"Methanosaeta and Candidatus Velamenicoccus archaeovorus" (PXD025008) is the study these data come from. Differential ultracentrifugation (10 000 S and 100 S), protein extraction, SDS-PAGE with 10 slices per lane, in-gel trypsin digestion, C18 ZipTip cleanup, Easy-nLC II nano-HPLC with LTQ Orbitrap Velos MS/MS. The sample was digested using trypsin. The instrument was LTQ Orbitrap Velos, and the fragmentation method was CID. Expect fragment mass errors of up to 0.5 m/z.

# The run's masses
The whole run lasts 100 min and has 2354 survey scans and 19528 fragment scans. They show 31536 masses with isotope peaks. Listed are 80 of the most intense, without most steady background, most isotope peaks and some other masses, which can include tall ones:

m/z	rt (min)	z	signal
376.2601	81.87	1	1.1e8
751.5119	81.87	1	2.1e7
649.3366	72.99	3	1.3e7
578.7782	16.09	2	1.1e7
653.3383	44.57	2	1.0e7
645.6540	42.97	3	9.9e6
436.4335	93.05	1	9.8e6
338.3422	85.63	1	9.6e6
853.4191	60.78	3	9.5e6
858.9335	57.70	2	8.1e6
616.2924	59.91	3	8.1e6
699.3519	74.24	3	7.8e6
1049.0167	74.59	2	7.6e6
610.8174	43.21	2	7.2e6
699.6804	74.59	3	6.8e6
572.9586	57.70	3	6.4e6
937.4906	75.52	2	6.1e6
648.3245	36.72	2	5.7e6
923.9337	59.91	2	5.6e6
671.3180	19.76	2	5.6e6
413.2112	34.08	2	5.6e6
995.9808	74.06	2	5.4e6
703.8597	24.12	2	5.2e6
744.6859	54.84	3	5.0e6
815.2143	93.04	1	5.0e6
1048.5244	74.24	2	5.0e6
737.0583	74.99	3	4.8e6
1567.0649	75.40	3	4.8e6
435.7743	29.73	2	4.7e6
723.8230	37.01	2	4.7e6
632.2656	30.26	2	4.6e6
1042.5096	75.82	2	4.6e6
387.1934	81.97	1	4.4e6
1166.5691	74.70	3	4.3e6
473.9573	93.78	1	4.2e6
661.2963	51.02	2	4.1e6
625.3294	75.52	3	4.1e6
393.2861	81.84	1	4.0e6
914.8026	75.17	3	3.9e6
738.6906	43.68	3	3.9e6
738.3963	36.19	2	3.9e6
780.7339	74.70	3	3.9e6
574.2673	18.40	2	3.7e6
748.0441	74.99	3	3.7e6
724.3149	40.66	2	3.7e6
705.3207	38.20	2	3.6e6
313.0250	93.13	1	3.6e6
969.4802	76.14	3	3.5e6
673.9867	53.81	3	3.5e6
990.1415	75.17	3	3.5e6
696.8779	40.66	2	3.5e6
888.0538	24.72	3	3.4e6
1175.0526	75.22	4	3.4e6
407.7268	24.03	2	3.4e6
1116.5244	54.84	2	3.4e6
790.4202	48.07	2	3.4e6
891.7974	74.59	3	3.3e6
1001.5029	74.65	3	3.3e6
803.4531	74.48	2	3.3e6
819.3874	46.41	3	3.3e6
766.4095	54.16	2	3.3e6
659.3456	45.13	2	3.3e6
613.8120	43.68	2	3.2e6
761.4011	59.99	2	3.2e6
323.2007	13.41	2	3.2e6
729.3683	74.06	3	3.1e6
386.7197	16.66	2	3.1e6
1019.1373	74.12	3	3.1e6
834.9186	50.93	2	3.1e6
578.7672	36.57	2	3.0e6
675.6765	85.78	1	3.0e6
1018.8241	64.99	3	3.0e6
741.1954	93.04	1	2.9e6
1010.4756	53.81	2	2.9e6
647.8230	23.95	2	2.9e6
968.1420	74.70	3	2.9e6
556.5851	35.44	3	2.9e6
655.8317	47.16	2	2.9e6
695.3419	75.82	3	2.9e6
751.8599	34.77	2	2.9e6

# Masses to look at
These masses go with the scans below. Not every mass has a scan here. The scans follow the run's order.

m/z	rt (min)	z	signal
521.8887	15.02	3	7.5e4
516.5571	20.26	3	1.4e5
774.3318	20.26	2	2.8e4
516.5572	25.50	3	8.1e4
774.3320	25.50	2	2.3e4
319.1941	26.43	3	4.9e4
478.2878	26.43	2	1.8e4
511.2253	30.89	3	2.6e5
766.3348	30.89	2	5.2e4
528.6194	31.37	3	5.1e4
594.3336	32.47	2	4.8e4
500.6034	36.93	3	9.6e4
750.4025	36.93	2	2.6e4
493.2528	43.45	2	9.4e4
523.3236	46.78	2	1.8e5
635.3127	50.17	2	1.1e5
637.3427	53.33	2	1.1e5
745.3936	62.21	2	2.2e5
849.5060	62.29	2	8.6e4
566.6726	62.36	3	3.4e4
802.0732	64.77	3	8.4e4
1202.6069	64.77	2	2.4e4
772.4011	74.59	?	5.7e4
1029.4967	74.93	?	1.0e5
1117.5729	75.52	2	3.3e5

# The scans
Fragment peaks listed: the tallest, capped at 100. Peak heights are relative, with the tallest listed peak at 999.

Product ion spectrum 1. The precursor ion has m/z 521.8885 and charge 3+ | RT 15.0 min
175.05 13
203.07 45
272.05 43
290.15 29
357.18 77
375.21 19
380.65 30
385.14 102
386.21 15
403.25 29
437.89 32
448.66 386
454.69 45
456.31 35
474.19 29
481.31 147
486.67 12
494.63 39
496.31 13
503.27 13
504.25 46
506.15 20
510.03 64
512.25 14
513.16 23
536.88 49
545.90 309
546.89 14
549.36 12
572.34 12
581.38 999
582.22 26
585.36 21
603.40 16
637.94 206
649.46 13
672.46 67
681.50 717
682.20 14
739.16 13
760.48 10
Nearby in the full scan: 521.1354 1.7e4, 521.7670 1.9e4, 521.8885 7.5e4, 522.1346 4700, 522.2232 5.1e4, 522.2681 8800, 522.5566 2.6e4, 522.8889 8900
Peptide: SDSLAESNPM[+15.9949]M[+15.9949]GHR, 99%
Assignments:
mz,ion
203.07,b2
272.05,b3-H2O
290.15,b3
380.65,y6(2+)
385.14,b4-H2O
386.21,b4-H2O 13C
403.25,b4
437.89,y7(2+)
454.69,y12(3+)
456.31,b5-H2O
474.19,b5
481.31,y8(2+)
536.88,y9-H2O(2+)
545.90,y9(2+)
581.38,y10(2+)
585.36,b6-H2O
637.94,y11(2+)
681.50,y12(2+)

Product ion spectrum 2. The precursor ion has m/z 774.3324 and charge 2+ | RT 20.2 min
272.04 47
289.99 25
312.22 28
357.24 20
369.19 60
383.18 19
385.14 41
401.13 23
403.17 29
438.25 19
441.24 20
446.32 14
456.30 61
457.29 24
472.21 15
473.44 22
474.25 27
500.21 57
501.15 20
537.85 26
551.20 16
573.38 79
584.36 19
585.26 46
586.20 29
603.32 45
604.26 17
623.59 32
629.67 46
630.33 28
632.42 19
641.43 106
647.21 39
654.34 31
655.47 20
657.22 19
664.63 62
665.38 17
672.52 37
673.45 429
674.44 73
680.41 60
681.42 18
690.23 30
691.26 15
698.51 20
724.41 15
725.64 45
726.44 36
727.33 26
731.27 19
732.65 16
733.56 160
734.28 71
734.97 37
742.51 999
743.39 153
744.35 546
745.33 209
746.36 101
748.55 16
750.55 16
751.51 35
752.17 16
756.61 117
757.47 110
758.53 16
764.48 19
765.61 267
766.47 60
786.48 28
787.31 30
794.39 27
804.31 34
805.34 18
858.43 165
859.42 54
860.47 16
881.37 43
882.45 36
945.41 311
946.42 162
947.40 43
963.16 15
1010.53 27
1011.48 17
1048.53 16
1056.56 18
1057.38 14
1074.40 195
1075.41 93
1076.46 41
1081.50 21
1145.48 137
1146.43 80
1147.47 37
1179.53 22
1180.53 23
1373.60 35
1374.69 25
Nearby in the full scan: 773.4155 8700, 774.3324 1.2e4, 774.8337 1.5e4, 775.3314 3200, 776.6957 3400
Compared with scan 1, the neutral mass is about 15.99 Da lighter. Shared peaks include scan 1's b3, b4 and b5. Moved by the same mass, divided by the ion's charge: scan 1's y9(2+) to 537.85, y10(2+) to 573.38, y12(2+) to 673.45.
Peptide: SDSLAESNPM[+15.9949]MGHR, 90%; SDSLAESNPMM[+15.9949]GHR, 5%
Too few site-determining ions to place the modification firmly.
Assignments (top candidate):
mz,ion
272.04,b3-H2O
289.99,b3
312.22,y2
369.19,y3
385.14,b4-H2O
403.17,b4
456.30,b5-H2O
457.29,b5-H2O 13C
474.25,b5
500.21,y4
501.15,y4 13C
537.85,y9(2+)
573.38,y10(2+)
585.26,b6-H2O
603.32,b6
604.26,b6 13C
647.21,y5
673.45,y12(2+)
690.23,b7
691.26,b7 13C
744.35,y6
745.33,y6 13C
765.61,parent-H2O(2+)
787.31,b8-NH3
804.31,b8
805.34,b8 13C
858.43,y7
859.42,y7 13C
945.41,y8
946.42,y8 13C
1074.40,y9
1075.41,y9 13C
1145.48,y10
1146.43,y10 13C
1179.53,b11
1373.60,b13
1374.69,b13 13C

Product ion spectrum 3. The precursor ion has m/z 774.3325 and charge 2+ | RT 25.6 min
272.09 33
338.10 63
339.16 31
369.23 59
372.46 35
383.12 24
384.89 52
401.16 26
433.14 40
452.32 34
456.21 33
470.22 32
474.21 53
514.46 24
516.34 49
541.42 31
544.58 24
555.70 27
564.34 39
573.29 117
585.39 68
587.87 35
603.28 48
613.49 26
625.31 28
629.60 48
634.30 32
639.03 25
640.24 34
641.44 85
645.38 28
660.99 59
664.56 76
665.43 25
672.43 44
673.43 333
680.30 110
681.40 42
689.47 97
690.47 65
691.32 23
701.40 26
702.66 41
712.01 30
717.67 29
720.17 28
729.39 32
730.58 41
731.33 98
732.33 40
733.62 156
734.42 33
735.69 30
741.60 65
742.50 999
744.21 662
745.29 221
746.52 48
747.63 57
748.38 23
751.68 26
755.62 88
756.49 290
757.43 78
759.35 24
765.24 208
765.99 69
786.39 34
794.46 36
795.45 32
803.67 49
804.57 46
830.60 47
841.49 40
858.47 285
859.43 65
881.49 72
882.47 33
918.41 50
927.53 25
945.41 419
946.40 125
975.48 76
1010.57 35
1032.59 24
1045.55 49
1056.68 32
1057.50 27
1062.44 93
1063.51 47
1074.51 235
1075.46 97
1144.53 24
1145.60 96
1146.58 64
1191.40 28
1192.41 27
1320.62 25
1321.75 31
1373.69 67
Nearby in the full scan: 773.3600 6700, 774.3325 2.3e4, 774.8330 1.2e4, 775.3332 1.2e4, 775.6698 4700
The same precursor as scan 2, but 5 min later. A modification may sit on another residue here, which would move the fragments between the two sites. Recurring here: that scan's y3, y6, y7, y8, y9, y10, y10(2+) and y12(2+).
Peptide: SDSLAESNPMM[+15.9949]GHR, 90%; SDSLAESNPM[+15.9949]MGHR, 5%
Too few site-determining ions to place the modification firmly.
Assignments (top candidate):
mz,ion
272.09,b3-H2O
369.23,y3
456.21,b5-H2O
474.21,b5
516.34,y4
573.29,y10(2+)
585.39,b6-H2O
603.28,b6
672.43,b7-H2O
673.43,y12(2+)
744.21,y6
745.29,y6 13C
765.24,parent-H2O(2+)
786.39,b8-H2O
858.47,y7
859.43,y7 13C
927.53,y8-H2O
945.41,y8
946.40,y8 13C
1032.59,b10
1074.51,y9
1075.46,y9 13C
1145.60,y10
1146.58,y10 13C
1373.69,b13

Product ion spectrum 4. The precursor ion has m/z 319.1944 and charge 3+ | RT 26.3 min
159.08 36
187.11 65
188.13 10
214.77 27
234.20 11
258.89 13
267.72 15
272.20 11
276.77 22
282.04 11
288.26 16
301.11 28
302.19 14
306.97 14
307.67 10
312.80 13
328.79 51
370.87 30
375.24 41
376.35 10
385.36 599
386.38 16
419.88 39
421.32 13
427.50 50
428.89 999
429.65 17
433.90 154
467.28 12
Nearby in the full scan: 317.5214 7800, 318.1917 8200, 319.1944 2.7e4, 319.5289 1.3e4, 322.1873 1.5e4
Peptide: VSLLDRPR, 99%
Assignments:
mz,ion
159.08,a2
187.11,b2
214.77,y3(2+)
328.79,y5(2+)
385.36,y6(2+)
419.88,y7-H2O(2+)
428.89,y7(2+)

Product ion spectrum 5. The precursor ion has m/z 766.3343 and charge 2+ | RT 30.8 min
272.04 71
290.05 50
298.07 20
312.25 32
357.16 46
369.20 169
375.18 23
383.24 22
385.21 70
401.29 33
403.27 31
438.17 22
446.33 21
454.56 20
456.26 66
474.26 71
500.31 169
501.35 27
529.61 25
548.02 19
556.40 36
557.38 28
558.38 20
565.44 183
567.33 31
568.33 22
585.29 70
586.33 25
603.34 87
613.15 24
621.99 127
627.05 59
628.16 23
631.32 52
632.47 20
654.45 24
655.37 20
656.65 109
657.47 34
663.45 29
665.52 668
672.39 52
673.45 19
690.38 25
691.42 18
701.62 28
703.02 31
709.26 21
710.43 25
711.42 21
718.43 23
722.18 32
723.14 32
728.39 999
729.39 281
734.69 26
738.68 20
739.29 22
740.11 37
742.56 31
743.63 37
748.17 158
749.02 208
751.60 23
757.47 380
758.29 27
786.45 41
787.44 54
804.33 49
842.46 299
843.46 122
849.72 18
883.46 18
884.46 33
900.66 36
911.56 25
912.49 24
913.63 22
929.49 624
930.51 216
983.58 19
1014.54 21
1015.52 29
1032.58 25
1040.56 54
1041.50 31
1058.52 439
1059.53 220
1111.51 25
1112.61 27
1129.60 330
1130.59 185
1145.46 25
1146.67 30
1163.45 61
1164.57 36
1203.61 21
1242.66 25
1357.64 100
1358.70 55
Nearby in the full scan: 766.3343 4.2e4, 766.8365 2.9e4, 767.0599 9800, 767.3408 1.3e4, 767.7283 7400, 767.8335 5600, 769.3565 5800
Compared with scan 2, this peptide measures about 16.00 Da lighter. The peaks in common include that scan's b4, b5, b6, b7, b8, y2, y3 and y4. Moved by the same mass: scan 2's b11 to 1163.45, b13 to 1357.64, y5 to 631.32, y6 to 728.39, y7 to 842.46.
Peptide: SDSLAESNPMMGHR, 99%
Assignments:
mz,ion
312.25,y2
369.20,y3
375.18,a4
385.21,b4-H2O
403.27,b4
446.33,a5
456.26,b5-H2O
474.26,b5
500.31,y4
501.35,y4 13C
565.44,y10(2+)
585.29,b6-H2O
603.34,b6
621.99,y11(2+)
631.32,y5
632.47,y5 13C
656.65,y12-H2O(2+)
665.52,y12(2+)
672.39,b7-H2O
673.45,b7-H2O 13C
690.38,b7
710.43,y6-H2O
728.39,y6
729.39,y6 13C
757.47,parent-H2O(2+)
786.45,b8-H2O
787.44,b8-NH3
804.33,b8
842.46,y7
843.46,y7 13C
883.46,b9-H2O
884.46,b9-NH3
911.56,y8-H2O
929.49,y8
930.51,y8 13C
1014.54,b10-H2O
1015.52,b10-NH3
1032.58,b10
1040.56,y9-H2O
1058.52,y9
1059.53,y9 13C
1111.51,y10-H2O
1112.61,y10-NH3
1129.60,y10
1130.59,y10 13C
1145.46,b11-H2O
1163.45,b11
1164.57,b11 13C
1203.61,b12-NH3
1242.66,y11
1357.64,b13
1358.70,b13 13C

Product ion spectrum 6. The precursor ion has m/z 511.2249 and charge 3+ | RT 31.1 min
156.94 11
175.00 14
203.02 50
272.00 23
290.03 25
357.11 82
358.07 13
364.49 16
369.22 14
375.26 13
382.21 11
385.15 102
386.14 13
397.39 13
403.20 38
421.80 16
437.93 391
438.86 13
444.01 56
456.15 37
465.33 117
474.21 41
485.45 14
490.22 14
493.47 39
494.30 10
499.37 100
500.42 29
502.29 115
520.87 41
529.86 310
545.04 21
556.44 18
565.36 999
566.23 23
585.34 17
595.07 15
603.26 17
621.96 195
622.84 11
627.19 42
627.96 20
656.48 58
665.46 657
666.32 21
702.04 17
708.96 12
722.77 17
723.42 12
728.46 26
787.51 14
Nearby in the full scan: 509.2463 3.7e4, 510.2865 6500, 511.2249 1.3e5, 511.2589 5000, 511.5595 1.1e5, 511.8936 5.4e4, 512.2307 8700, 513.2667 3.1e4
The same neutral mass as scan 5, in a different charge state and at about the same time. Shared peaks include that scan's b4, b5, y6, y10(2+), y11(2+) and y12(2+).
Peptide: SDSLAESNPMMGHR, 99%
Assignments:
mz,ion
203.02,b2
272.00,b3-H2O
290.03,b3
385.15,b4-H2O
386.14,b4-H2O 13C
403.20,b4
444.01,y12(3+)
465.33,y8(2+)
474.21,b5
520.87,y9-H2O(2+)
529.86,y9(2+)
565.36,y10(2+)
621.96,y11(2+)
656.48,y12-H2O(2+)
665.46,y12(2+)
728.46,y6

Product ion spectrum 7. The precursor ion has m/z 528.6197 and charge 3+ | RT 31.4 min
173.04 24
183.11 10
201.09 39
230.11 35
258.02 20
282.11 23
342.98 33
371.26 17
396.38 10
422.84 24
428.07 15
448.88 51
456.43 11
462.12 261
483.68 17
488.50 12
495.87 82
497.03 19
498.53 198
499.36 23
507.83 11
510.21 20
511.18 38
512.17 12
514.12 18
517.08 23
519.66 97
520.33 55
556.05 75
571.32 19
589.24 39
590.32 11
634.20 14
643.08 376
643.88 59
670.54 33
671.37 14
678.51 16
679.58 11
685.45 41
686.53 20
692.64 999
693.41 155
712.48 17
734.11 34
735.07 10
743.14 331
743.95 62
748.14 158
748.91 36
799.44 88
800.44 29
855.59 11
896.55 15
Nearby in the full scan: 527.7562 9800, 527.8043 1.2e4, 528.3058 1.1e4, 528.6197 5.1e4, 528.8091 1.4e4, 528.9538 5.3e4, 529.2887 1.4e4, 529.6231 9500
Peptide: VTVC[+71.0371]DVPDKPGIAAK, 99%
Assignments:
mz,ion
173.04,a2
230.11,y5(2+)
282.11,b3-H2O
342.98,y7(2+)
448.88,y9(2+)
462.12,y13(3+)
495.87,y14(3+)
498.53,y10(2+)
589.24,b5
590.32,b5 13C
643.08,y12(2+)
692.64,y13(2+)
743.14,y14(2+)
799.44,y8
800.44,y8 13C

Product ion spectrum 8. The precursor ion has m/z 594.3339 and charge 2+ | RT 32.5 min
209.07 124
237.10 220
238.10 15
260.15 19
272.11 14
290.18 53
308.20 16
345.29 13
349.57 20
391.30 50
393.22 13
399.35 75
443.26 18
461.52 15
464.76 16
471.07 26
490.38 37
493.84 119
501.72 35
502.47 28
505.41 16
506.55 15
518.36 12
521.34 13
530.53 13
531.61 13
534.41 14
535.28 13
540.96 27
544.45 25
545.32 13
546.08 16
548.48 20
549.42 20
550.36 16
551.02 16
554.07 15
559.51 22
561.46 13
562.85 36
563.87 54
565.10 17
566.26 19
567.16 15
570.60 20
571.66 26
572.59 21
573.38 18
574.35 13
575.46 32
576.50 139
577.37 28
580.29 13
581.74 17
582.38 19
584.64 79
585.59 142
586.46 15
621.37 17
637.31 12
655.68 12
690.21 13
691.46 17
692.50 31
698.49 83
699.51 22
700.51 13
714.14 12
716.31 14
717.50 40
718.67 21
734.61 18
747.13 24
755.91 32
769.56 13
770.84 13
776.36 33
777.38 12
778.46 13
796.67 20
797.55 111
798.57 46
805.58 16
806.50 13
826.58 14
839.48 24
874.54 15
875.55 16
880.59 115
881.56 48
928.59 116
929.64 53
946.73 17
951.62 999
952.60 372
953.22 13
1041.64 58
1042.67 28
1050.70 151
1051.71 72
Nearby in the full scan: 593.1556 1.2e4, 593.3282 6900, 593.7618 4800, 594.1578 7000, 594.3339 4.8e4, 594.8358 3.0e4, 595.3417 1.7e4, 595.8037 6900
Peptide: HVAYQVVMIK, 99%
Assignments:
mz,ion
209.07,a2
237.10,b2
290.18,b3-H2O
391.30,y3
490.38,y4
585.59,parent-H2O(2+)
698.49,b6
717.50,y6
718.67,y6 13C
797.55,b7
798.57,b7 13C
880.59,y7
881.56,y7 13C
928.59,b8
929.64,b8 13C
951.62,y8
952.60,y8 13C
1041.64,b9
1042.67,b9 13C
1050.70,y9
1051.71,y9 13C

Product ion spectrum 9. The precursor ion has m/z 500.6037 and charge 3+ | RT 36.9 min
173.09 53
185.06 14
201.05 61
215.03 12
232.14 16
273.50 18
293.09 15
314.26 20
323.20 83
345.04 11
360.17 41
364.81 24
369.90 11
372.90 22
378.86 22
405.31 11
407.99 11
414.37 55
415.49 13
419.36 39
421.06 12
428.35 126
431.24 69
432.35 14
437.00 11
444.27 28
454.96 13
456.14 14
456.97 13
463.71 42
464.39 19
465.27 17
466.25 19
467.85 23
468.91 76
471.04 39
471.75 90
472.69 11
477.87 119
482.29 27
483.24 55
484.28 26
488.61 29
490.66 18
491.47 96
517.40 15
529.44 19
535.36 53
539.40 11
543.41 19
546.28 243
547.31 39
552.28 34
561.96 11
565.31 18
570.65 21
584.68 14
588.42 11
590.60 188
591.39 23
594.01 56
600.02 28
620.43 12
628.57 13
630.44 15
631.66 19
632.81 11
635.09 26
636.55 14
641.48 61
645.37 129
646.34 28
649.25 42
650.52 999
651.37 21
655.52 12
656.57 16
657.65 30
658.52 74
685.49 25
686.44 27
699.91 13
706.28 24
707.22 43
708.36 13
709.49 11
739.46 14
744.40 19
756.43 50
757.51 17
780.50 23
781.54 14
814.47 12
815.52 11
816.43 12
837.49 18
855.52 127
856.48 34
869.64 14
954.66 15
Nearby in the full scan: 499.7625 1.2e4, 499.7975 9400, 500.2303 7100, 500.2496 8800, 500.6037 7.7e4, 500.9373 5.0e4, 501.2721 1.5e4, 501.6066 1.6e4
Peptide: TVLTHGFVVDAQGR, 99%
Assignments:
mz,ion
173.09,a2
201.05,b2
314.26,b3
323.20,y6(2+)
360.17,y3
372.90,y7(2+)
378.86,b7(2+)
428.35,b8(2+)
431.24,y4
432.35,y4 13C
477.87,b9(2+)
546.28,y5
547.31,y5 13C
552.28,b5
594.01,y11(2+)
645.37,y6
646.34,y6 13C
650.52,y12(2+)
756.43,b7
757.51,b7 13C
855.52,b8
856.48,b8 13C

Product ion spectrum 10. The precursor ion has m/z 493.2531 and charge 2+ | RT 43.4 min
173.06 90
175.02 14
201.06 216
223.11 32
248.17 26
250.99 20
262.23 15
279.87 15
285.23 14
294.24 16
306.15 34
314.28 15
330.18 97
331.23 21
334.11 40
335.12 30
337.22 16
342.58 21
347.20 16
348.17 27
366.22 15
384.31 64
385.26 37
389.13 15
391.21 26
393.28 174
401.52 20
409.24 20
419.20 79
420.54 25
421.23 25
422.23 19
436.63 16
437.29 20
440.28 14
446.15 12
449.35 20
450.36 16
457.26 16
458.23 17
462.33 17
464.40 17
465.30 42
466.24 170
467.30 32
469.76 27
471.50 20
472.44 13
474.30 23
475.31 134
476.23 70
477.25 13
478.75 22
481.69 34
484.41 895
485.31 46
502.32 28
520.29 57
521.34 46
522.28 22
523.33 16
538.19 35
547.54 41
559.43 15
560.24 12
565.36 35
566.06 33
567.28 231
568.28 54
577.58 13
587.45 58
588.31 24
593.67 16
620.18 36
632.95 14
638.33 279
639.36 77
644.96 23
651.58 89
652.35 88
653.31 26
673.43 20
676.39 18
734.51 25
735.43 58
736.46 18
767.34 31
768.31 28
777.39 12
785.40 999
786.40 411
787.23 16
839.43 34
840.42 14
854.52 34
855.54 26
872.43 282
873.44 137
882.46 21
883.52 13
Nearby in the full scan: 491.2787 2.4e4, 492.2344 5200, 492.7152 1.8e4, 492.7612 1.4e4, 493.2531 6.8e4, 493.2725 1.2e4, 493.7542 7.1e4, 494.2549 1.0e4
Peptide: ISFATGFDK, 99%
Assignments:
mz,ion
173.06,a2
201.06,b2
330.18,b3-H2O
348.17,b3
393.28,y7(2+)
409.24,y3
419.20,b4
466.24,y4
467.30,y4 13C
484.41,parent-H2O(2+)
502.32,b5-H2O
520.29,b5
567.28,y5
568.28,y5 13C
638.33,y6
639.36,y6 13C
767.34,y7-H2O
785.40,y7
786.40,y7 13C
839.43,b8
840.42,b8 13C
872.43,y8
873.44,y8 13C

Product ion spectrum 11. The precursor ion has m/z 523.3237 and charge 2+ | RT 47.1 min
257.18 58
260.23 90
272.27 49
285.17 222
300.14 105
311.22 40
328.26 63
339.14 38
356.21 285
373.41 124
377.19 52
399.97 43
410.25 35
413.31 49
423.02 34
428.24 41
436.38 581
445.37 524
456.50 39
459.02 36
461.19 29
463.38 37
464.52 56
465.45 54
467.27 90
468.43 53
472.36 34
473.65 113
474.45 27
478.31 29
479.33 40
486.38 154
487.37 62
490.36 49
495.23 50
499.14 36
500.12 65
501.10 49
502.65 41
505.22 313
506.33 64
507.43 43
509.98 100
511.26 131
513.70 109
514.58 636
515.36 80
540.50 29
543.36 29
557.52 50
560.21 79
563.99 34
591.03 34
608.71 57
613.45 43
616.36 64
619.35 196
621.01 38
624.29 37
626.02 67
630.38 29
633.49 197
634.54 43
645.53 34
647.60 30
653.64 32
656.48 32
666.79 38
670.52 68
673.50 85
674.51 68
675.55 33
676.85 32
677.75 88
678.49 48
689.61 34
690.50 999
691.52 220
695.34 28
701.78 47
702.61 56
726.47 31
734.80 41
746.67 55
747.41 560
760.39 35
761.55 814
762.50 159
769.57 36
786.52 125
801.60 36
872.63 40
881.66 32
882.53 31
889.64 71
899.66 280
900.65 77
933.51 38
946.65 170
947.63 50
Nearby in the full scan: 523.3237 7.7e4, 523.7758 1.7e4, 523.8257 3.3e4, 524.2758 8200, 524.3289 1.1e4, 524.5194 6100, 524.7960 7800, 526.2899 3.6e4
Peptide: VGQAGFILIK, 99%
Assignments:
mz,ion
257.18,a3
260.23,y2
285.17,b3
328.26,a4
339.14,b4-NH3
356.21,b4
373.41,y3
413.31,b5
445.37,y8(2+)
486.38,y4
487.37,y4 13C
514.58,parent-H2O(2+)
633.49,y5
634.54,y5 13C
673.50,b7 or y6-NH3
690.50,y6
691.52,y6 13C
761.55,y7
762.50,y7 13C
786.52,b8
881.66,b9-H2O
889.64,y8
899.66,b9
900.65,b9 13C
946.65,y9
947.63,y9 13C

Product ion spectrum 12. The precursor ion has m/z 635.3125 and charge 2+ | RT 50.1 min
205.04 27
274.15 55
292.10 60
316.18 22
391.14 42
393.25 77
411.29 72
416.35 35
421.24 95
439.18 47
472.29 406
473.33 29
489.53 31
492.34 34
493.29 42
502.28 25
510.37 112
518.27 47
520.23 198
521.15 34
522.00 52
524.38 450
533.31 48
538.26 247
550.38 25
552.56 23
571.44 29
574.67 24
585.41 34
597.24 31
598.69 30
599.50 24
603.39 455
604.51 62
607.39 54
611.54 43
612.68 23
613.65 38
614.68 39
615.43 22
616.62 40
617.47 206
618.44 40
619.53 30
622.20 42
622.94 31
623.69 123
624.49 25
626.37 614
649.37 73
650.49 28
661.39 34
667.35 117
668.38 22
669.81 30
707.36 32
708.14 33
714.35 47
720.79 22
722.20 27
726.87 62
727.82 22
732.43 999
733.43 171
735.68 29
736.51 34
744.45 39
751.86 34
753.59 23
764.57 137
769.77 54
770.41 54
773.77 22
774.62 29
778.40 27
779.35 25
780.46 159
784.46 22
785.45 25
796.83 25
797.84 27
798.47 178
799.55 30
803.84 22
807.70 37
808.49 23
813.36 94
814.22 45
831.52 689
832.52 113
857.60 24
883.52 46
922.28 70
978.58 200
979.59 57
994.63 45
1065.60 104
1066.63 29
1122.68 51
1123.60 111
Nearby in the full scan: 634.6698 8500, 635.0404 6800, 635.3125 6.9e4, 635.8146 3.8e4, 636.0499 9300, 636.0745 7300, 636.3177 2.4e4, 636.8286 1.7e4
Peptide: FGSFVEMPVEK, 99%
Assignments:
mz,ion
274.15,b3-H2O
292.10,b3
411.29,a4
421.24,b4-H2O
439.18,b4
472.29,y4
473.33,y4 13C
510.37,a5
520.23,b5-H2O
521.15,b5-H2O 13C
524.38,y9-H2O(2+)
538.26,b5
585.41,y5-H2O
603.39,y5
604.51,y5 13C
626.37,parent-H2O(2+)
649.37,b6-H2O
650.49,b6-H2O 13C
667.35,b6
668.38,b6 13C
732.43,y6
733.43,y6 13C
780.46,b7-H2O
798.47,b7
799.55,b7 13C
831.52,y7
832.52,y7 13C
978.58,y8
979.59,y8 13C
994.63,b9
1065.60,y9
1066.63,y9 13C
1122.68,y10
1123.60,b10

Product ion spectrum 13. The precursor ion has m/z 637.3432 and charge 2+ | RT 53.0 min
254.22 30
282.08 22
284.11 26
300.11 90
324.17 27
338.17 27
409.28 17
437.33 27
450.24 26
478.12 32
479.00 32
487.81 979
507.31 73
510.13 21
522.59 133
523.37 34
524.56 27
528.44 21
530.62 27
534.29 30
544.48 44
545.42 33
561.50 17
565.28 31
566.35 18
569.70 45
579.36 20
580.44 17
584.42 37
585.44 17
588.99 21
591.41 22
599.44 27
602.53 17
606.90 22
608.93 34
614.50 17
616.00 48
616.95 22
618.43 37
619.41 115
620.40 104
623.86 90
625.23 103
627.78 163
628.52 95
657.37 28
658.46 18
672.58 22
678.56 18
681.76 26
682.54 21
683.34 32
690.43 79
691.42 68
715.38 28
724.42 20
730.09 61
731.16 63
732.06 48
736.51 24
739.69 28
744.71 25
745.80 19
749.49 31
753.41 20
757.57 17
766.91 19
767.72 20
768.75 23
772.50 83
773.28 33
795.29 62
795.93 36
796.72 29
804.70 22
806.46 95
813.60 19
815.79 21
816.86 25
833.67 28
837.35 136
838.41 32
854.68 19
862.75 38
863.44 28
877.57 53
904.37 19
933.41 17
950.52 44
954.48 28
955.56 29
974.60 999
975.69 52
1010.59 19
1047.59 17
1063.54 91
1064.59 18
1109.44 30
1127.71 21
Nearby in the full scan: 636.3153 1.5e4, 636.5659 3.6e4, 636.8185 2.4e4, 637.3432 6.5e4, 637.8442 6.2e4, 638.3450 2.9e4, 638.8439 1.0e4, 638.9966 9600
Peptide: EGIPADAINFVK, 99%
Assignments:
mz,ion
282.08,b3-H2O
300.11,b3
450.24,b5-H2O
487.81,y9(2+)
507.31,y4
565.28,b6-H2O
620.40,y5
628.52,parent-H2O(2+)
749.49,b8-H2O
806.46,y7
863.44,b9-H2O
877.57,y8
974.60,y9
975.69,y9 13C

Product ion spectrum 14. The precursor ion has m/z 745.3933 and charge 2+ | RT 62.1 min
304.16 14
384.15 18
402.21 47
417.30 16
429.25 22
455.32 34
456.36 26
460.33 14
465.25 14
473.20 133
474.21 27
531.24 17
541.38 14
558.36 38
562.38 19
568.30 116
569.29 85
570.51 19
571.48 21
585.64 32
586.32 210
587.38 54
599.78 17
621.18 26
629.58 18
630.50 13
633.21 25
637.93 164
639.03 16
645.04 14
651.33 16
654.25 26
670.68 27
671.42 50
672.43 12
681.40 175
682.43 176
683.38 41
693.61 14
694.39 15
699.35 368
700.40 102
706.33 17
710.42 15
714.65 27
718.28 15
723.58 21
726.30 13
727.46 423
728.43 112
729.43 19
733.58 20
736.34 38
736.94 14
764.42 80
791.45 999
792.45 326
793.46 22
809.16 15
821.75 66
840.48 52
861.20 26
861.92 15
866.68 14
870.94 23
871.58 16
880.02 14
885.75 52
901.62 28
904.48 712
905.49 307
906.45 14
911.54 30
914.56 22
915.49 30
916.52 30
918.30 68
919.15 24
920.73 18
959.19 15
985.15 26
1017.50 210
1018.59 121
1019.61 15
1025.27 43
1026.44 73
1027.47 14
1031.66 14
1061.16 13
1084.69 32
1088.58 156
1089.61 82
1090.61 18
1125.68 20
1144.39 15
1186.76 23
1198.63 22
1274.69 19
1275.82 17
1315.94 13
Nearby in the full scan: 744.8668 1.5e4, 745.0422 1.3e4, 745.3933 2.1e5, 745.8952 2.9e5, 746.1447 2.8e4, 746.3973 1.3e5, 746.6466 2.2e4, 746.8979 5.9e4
Peptide: NTWAILPYNIER, 99%
Assignments:
mz,ion
402.21,b3
455.32,b4-H2O
473.20,b4
474.21,b4 13C
558.36,a5
568.30,b5-H2O
586.32,b5
587.38,b5 13C
637.93,y10(2+)
671.42,a6
681.40,b6-H2O
682.43,b6-NH3
683.38,b6-NH3 13C
699.35,b6
700.40,b6 13C
736.34,parent-H2O(2+)
791.45,y6
792.45,y6 13C
904.48,y7
905.49,y7 13C
1017.50,y8
1018.59,y8 13C
1088.58,y9
1089.61,y9 13C
1186.76,b10

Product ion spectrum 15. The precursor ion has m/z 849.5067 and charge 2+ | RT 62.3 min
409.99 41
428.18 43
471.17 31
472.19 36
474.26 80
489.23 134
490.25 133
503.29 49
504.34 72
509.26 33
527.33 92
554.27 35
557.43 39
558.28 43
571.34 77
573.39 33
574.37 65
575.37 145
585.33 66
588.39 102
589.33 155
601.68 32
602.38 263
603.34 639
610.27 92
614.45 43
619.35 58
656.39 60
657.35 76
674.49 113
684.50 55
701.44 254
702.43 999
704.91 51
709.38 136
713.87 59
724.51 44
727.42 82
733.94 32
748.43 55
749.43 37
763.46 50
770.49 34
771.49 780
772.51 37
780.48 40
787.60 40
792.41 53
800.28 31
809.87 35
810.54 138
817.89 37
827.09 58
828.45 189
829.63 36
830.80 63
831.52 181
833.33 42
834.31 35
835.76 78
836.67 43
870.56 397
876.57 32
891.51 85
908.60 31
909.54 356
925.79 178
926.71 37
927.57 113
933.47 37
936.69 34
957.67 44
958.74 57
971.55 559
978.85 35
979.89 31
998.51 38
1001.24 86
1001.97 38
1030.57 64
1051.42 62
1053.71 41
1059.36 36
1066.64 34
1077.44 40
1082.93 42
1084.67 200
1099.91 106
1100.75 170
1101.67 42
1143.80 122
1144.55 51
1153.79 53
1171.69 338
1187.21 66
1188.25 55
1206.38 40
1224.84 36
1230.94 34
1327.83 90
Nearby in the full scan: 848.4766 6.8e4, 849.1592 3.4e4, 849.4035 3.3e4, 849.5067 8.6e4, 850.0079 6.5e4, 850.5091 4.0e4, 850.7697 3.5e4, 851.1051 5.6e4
Peptide: TAVVGVSLTVPTVDVIK, 99%
Assignments:
mz,ion
428.18,b5
474.26,y4
509.26,b6-H2O
527.33,b6
573.39,y5
614.45,b7
656.39,y6-H2O
674.49,y6
709.38,b8-H2O
727.42,b8
771.49,y7
772.51,y7 13C
810.54,b9-H2O
828.45,b9
829.63,b9 13C
870.56,y8
909.54,b10-H2O
927.57,b10
971.55,y9
1066.64,y10-H2O
1084.67,y10
1153.79,y11-H2O
1171.69,y11
1224.84,b13
1327.83,y13

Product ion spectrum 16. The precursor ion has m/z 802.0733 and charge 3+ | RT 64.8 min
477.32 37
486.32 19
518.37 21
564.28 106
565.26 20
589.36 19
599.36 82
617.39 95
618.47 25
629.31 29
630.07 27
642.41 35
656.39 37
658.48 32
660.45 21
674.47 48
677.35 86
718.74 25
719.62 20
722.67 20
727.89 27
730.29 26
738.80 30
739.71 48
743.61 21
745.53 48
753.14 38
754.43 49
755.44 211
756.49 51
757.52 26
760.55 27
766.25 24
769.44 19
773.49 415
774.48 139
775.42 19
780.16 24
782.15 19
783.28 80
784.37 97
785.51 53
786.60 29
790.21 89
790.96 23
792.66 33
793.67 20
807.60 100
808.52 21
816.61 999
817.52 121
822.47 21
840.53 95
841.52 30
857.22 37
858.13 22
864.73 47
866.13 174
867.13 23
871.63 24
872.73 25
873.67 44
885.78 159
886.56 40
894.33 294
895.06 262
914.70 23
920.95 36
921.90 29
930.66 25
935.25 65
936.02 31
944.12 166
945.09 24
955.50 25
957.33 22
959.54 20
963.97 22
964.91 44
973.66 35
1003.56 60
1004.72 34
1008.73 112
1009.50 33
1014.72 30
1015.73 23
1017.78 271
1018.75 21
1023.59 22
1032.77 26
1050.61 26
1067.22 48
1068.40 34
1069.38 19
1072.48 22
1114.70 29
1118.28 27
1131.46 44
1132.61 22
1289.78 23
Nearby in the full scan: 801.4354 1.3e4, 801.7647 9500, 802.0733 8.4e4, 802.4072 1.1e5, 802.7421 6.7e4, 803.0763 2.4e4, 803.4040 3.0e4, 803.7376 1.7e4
Peptide: GITVFVGVPGTSSAQYYLSNTDK, 99%
Assignments:
mz,ion
477.32,y4
518.37,b5
564.28,y5
565.26,y5 13C
599.36,b6-H2O
617.39,b6
618.47,b6 13C
656.39,b7-H2O
674.47,b7
677.35,y6
755.44,b8-H2O
756.49,b8-H2O 13C
773.49,b8
774.48,b8 13C
783.28,b16(2+)
807.60,y15-H2O(2+)
816.61,y15(2+)
822.47,y7-H2O
840.53,y7
841.52,y7 13C
866.13,y16(2+)
894.33,y17(2+)
944.12,y18(2+)
1003.56,y8
1004.72,y8 13C
1008.73,y19-H2O(2+)
1017.78,y19(2+)
1131.46,y9
1132.61,y9 13C

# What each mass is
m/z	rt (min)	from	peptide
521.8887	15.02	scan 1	SDSLAESNPM[+15.9949]M[+15.9949]GHR
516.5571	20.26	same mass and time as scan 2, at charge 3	SDSLAESNPM[+15.9949]MGHR (site uncertain)
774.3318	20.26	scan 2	SDSLAESNPM[+15.9949]MGHR (site uncertain)
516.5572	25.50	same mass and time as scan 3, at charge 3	SDSLAESNPMM[+15.9949]GHR (site uncertain)
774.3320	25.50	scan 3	SDSLAESNPMM[+15.9949]GHR (site uncertain)
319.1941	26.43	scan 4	VSLLDRPR
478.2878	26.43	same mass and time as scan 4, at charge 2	VSLLDRPR
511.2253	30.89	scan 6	SDSLAESNPMMGHR
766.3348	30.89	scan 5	SDSLAESNPMMGHR
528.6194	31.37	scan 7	VTVC[+71.0371]DVPDKPGIAAK
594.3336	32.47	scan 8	HVAYQVVMIK
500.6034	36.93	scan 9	TVLTHGFVVDAQGR
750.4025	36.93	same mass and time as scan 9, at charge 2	TVLTHGFVVDAQGR
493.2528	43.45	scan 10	ISFATGFDK
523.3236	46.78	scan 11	VGQAGFILIK
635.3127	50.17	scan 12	FGSFVEMPVEK
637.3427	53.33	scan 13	EGIPADAINFVK
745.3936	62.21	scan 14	NTWAILPYNIER
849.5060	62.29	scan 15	TAVVGVSLTVPTVDVIK
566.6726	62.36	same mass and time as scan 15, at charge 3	TAVVGVSLTVPTVDVIK
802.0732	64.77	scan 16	GITVFVGVPGTSSAQYYLSNTDK
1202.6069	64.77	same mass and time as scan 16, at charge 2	GITVFVGVPGTSSAQYYLSNTDK
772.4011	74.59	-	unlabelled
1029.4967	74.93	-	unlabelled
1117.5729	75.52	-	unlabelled